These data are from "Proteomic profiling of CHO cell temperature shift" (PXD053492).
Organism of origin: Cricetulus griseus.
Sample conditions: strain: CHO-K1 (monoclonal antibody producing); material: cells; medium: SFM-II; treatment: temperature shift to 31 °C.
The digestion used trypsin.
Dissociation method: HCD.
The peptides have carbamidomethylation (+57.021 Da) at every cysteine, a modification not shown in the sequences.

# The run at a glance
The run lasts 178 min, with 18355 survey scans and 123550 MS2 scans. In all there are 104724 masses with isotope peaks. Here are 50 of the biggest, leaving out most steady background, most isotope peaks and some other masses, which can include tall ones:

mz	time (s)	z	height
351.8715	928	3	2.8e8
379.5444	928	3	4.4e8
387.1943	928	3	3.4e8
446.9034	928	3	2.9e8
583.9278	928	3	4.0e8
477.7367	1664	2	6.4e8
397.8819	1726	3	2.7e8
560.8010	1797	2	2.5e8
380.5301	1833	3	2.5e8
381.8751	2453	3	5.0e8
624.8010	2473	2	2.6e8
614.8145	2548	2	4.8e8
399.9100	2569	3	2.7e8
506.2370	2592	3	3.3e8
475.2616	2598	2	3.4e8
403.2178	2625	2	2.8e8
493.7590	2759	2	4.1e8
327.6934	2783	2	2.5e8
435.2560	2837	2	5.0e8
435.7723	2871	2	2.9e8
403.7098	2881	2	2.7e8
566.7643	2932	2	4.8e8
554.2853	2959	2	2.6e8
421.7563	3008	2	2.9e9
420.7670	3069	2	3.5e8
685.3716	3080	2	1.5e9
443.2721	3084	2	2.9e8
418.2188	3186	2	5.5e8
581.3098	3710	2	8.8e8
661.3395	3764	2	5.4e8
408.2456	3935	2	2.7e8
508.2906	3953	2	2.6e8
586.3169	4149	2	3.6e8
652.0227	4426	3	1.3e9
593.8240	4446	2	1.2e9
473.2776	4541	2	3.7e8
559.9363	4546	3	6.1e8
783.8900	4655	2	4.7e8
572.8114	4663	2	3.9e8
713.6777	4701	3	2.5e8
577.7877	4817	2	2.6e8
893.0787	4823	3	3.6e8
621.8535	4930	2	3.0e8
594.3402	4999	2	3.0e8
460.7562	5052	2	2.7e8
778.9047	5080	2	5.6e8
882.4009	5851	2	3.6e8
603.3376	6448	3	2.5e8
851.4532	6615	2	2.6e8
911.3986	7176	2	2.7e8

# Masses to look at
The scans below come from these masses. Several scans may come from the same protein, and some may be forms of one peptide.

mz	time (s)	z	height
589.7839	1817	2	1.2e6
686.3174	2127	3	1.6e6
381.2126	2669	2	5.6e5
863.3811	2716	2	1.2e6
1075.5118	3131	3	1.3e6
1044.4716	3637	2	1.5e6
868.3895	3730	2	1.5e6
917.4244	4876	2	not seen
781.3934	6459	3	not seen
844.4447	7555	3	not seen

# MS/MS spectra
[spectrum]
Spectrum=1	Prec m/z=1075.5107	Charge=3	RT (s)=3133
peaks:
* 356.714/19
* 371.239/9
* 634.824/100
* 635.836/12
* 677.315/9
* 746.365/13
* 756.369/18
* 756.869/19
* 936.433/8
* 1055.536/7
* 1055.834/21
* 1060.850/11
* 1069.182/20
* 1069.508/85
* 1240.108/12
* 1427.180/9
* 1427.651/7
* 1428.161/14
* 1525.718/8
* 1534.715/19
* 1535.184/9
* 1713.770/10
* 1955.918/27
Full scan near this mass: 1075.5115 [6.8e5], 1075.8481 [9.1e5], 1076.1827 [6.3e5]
Shortlist:
  RPQYSNPPVQGEVMEGADNQGAGEQGRPVR via the M+1 peak	40%
  RPQYSNPPVQ(+0.98)GEVMEGADNQGAGEQGRPVR	10%
Either deamidation, or the instrument picked a heavier isotope.
Labelled peaks for the first candidate: y3 = 371.239 | y6++ = 356.714 | y12++ = 634.824 | y15++ = 756.369 | b6 = 746.365 | b18 = 1955.918 | b27++ = 1427.180 | y29-NH3++ = 1525.718 | p-H2O+++ = 1069.182 | p-NH3+++ = 1069.508 | y15++ M+1 = 756.869

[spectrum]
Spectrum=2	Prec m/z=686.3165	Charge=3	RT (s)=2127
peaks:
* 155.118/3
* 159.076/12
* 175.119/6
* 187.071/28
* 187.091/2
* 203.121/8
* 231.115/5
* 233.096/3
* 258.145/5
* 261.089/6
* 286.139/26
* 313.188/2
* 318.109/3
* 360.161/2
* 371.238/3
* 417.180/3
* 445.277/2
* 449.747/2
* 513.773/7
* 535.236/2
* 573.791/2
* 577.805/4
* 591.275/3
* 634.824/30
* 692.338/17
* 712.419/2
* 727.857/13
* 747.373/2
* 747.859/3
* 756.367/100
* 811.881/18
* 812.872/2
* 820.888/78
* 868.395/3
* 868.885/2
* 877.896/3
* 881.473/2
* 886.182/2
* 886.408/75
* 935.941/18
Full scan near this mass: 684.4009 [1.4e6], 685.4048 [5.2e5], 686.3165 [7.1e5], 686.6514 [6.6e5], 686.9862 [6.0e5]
Shortlist:
  GEVMEGADNQGAGEQGRPVR	99%
Labelled peaks: y1 = 175.119 | y3 = 371.238 | y6 = 712.419 | y8++ = 449.747 | y10++ = 513.773 | y11++ = 577.805 | y12++ = 634.824 | y13++ = 692.338 | y14++ = 727.857 | y15++ = 756.367 | y16++ = 820.888 | y17++ = 886.408 | y17+++ = 591.275 | y18++ = 935.941 | b2 = 187.071 | b3 = 286.139 | b4 = 417.180 | y15-NH3++ = 747.859 | y16-H2O++ = 811.881 | y17-NH3++ = 877.896 | a2 = 159.076 | a3 = 258.145 | internal-VM-CO = 203.121 | internal-VM = 231.115 | internal-ME-CO = 233.096 | internal-ME = 261.089 | internal-MEG = 318.109

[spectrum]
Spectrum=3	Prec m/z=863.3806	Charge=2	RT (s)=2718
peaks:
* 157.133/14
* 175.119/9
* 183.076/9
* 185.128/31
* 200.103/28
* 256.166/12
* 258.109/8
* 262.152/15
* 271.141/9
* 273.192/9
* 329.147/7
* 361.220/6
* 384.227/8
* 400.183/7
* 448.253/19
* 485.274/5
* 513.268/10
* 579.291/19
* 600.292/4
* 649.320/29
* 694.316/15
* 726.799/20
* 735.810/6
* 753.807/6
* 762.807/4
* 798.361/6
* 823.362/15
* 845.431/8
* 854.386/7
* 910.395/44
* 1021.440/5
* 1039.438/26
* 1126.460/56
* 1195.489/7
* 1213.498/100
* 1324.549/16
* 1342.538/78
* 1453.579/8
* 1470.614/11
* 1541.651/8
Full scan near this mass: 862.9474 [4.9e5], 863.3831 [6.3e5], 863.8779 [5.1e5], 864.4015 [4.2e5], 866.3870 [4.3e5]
Shortlist:
  LAAQESSESEDMSVSR	99%
Labelled peaks: y1 = 175.119 | y2 = 262.152 | y3 = 361.220 | y4 = 448.253 | y5 = 579.291 | y6 = 694.316 | y7 = 823.362 | y8 = 910.395 | y9 = 1039.438 | y10 = 1126.460 | y11 = 1213.498 | y12 = 1342.538 | y13 = 1470.614 | y13++ = 735.810 | y14 = 1541.651 | b2 = 185.128 | b3 = 256.166 | b4 = 384.227 | b5 = 513.268 | b6 = 600.292 | y9-H2O = 1021.440 | y11-H2O = 1195.489 | y12-H2O = 1324.549 | y13-NH3 = 1453.579 | y13-H2O++ = 726.799 | y14-NH3++ = 762.807 | b8-H2O = 798.361 | a2 = 157.133 | a5 = 485.274 | p-H2O++ = 854.386 | internal-AQ = 200.103 | internal-QE = 258.109 | internal-AAQ = 271.141 | internal-AQE = 329.147 | internal-AAQE = 400.183

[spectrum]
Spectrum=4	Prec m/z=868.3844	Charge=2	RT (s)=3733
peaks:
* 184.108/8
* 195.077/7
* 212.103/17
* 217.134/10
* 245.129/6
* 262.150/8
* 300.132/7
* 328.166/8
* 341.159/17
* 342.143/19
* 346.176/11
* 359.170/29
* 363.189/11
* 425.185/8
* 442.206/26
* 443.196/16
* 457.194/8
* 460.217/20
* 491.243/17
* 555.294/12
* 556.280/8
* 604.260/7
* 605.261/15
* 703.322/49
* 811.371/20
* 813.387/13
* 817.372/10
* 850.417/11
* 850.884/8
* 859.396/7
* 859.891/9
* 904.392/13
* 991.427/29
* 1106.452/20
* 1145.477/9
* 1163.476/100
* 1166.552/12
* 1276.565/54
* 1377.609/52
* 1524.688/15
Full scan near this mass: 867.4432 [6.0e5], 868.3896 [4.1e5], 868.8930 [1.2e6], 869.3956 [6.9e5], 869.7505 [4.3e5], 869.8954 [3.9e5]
Shortlist:
  NPFTLGDSSNPDQSEK	99%
Labelled peaks: y3 = 363.189 | y4 = 491.243 | y6 = 703.322 | y7 = 817.372 | y8 = 904.392 | y9 = 991.427 | y10 = 1106.452 | y11 = 1163.476 | y12 = 1276.565 | y13 = 1377.609 | y14 = 1524.688 | y15++ = 811.371 | b2 = 212.103 | b3 = 359.170 | b4 = 460.217 | y11-H2O = 1145.477 | b2-NH3 = 195.077 | b3-H2O = 341.159 | b3-NH3 = 342.143 | b4-H2O = 442.206 | b4-NH3 = 443.196 | b5-H2O = 555.294 | b5-NH3 = 556.280 | a2 = 184.108 | p-H2O++ = 859.396 | internal-PF-CO = 217.134 | internal-PF = 245.129 | internal-PFT-H2O = 328.166 | internal-PFT = 346.176 | p-H2O++ M+1 = 859.891

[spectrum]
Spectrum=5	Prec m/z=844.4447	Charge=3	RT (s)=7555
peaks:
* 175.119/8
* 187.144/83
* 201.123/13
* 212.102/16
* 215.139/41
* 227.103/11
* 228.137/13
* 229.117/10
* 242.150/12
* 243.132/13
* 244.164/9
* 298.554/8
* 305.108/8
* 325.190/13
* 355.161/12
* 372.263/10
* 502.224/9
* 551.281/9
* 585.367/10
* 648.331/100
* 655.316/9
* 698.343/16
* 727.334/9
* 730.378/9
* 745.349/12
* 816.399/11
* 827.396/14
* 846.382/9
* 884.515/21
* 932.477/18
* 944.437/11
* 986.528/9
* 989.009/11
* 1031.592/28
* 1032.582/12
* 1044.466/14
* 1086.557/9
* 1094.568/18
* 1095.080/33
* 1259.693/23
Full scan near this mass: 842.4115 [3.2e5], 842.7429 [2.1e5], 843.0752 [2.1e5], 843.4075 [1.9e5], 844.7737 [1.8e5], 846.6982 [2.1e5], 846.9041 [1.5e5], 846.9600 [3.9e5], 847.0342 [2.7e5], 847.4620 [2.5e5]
Shortlist:
  TLEPNLFDDNIDIFADLNVKPK	90%
Labelled peaks: y2 = 244.164 | y3 = 372.263 | y5 = 585.367 | y8 = 884.515 | y9 = 1031.592 | y11 = 1259.693 | y16++ = 932.477 | y17++ = 989.009 | y19++ = 1094.568 | b2 = 215.139 | a2 = 187.144

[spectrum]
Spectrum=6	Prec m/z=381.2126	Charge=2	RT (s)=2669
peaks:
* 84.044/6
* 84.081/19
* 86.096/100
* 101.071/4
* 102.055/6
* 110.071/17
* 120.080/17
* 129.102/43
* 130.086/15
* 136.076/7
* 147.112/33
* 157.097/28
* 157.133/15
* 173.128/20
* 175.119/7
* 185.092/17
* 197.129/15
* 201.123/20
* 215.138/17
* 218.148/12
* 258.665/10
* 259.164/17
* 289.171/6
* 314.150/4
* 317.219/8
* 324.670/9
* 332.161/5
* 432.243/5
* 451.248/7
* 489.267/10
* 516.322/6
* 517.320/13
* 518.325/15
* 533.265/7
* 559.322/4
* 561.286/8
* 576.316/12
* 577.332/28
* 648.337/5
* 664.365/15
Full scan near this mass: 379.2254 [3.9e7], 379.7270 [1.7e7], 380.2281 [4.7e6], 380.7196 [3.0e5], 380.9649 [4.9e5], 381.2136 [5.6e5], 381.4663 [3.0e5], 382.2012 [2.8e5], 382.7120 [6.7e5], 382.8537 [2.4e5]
Shortlist:
  PSPFSVK	98%
Labelled peaks: y1 = 147.112 | y5 = 577.332 | y5++ = 289.171 | y6 = 664.365 | b2 = 185.092 | y1-H2O = 129.102 | y1-NH3 = 130.086 | y5-H2O = 559.322 | a2 = 157.097 | internal-SPF-H2O = 314.150 | internal-SPF = 332.161 | imm. K-NH3 = 84.081 | imm. F = 120.080

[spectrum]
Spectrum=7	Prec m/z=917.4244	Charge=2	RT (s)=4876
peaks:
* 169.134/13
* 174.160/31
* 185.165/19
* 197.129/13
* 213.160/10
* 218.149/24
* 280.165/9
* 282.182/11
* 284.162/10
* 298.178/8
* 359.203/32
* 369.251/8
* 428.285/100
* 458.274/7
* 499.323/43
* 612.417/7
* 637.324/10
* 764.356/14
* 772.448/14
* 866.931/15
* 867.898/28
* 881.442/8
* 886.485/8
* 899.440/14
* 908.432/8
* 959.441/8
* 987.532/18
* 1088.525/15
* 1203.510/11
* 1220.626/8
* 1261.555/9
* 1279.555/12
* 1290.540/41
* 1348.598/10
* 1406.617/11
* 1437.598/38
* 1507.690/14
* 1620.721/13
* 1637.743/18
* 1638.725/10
Shortlist:
  VPSLFSDEEENEVPSR	99%
Labelled peaks: y3 = 359.203 | y4 = 458.274 | y8 = 959.441 | y10 = 1203.510 | y11 = 1290.540 | y12 = 1437.598 | y14 = 1637.743 | y15++ = 867.898 | b2 = 197.129 | b3 = 284.162 | y14-NH3 = 1620.721 | a2 = 169.134 | p-H2O++ = 908.432 | internal-PSL-H2O = 280.165 | internal-PSL = 298.178

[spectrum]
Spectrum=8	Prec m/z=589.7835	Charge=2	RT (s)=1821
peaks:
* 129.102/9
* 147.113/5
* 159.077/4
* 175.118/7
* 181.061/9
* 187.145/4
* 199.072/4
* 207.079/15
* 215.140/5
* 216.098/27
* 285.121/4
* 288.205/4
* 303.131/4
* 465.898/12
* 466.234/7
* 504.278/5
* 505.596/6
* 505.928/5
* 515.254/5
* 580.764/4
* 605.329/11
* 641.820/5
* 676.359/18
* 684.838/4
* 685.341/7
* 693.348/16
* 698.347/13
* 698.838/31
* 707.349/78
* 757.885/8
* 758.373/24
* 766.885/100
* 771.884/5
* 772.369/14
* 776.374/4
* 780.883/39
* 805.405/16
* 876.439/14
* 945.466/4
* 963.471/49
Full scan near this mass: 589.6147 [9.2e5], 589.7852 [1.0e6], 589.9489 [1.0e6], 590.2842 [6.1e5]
Shortlist:
  SQSAEATSELR	99%
Labelled peaks: y1 = 175.118 | y2 = 288.205 | y4 = 504.278 | y5 = 605.329 | y6 = 676.359 | y7 = 805.405 | y8 = 876.439 | y9 = 963.471 | b2 = 216.098 | b3 = 303.131 | y9-H2O = 945.466 | b2-NH3 = 199.072 | b3-H2O = 285.121

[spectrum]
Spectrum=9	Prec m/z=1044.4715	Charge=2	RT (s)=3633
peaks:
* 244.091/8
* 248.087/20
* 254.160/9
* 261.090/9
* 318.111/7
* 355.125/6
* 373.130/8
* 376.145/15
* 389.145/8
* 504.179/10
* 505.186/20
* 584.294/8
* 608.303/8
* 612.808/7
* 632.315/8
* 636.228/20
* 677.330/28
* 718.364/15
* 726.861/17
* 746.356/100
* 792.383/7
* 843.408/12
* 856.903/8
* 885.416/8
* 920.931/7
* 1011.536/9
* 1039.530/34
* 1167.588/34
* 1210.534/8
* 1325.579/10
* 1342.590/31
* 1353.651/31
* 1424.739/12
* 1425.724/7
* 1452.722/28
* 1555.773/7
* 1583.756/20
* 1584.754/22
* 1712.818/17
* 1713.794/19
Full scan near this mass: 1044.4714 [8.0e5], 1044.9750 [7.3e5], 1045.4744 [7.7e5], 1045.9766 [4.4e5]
Shortlist:
  RPQYSNPPVQGEVMEGADN	99%
Labelled peaks: y2 = 248.087 | y4 = 376.145 | y5 = 505.186 | y6 = 636.228 | y13 = 1342.590 | b2 = 254.160 | b5 = 632.315 | b6 = 746.356 | b7 = 843.408 | b9 = 1039.530 | b10 = 1167.588 | b10++ = 584.294 | b11++ = 612.808 | b12 = 1353.651 | b12++ = 677.330 | b13 = 1452.722 | b13++ = 726.861 | b14 = 1583.756 | b14++ = 792.383 | b15++ = 856.903 | b16++ = 885.416 | b17++ = 920.931 | a6 = 718.364 | a9 = 1011.536 | a14 = 1555.773 | internal-GAD = 244.091 | internal-ME = 261.090 | internal-MEG = 318.111 | internal-MEGA = 389.145 | internal-PPVQGE = 608.303 | b14 M+1 = 1584.754

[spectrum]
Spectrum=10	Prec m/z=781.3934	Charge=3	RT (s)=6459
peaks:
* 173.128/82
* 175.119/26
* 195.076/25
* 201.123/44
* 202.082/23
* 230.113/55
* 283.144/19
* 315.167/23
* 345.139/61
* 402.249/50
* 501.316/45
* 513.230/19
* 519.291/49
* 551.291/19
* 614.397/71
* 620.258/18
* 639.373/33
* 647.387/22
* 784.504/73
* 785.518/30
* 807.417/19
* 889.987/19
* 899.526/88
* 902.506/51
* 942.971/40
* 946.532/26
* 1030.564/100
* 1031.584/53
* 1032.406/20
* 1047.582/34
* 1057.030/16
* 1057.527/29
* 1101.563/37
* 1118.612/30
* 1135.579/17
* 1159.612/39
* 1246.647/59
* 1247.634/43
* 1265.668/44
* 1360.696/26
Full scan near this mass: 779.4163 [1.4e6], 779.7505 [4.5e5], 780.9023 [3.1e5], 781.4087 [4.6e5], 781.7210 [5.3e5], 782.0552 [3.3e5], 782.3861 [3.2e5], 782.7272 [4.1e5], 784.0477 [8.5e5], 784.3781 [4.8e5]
Shortlist:
  TQDIFEDDIFATEAVKPFQK	90%
Labelled peaks: y4 = 519.291 | y5 = 647.387 | y8 = 946.532 | y9 = 1047.582 | y10 = 1118.612 | y16++ = 942.971 | y18++ = 1057.030 | b2 = 230.113 | b3 = 345.139 | y9-NH3 = 1030.564 | y18++ M+1 = 1057.527
Another precursor seems to contribute: SLNSEMDGILVNLR (2+), giving y1 = 175.119 | b2 = 201.123 | b3 = 315.167 | y4 = 501.316 | y5 = 614.397 | y7 = 784.504 | y8 = 899.526 | y10 = 1159.612 | y11 = 1246.647

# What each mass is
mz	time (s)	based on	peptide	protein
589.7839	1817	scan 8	SQSAEATSELR	Washc2
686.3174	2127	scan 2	GEVMEGADNQGAGEQGRPVR	Ybx1
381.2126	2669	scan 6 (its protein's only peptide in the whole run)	PSPFSVK	Tmem18 (rests on one peptide)
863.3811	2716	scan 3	LAAQESSESEDMSVSR	Washc2
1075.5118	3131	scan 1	RPQYSNPPVQGEVMEGADNQGAGEQGRPVR via the M+1 peak (only a guess)	Ybx1, if the peptide is right
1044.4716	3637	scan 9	RPQYSNPPVQGEVMEGADN	Ybx1
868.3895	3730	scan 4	NPFTLGDSSNPDQSEK	Zinc finger protein ZPR1 (G3I7Q5)
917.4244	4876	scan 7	VPSLFSDEEENEVPSR	Washc2
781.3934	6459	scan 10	TQDIFEDDIFATEAVKPFQK	Washc2
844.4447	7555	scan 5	TLEPNLFDDNIDIFADLNVKPK	Washc2

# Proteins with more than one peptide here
- Scans 2 and 9: 2 peptides of Y box protein 1 (Ybx1, A0A8C2LH34). These scans cover residues 203-232 of its 322 residues. Scan 1 may belong here too.
- Scans 3, 5, 7, 8 and 10: 5 peptides of WASH complex subunit 2 (Washc2, Q91Y25). These scans cover residues 705-720, 1023-1038, 1207-1226, 1233-1254 and 1288-1298 of its 1317 residues.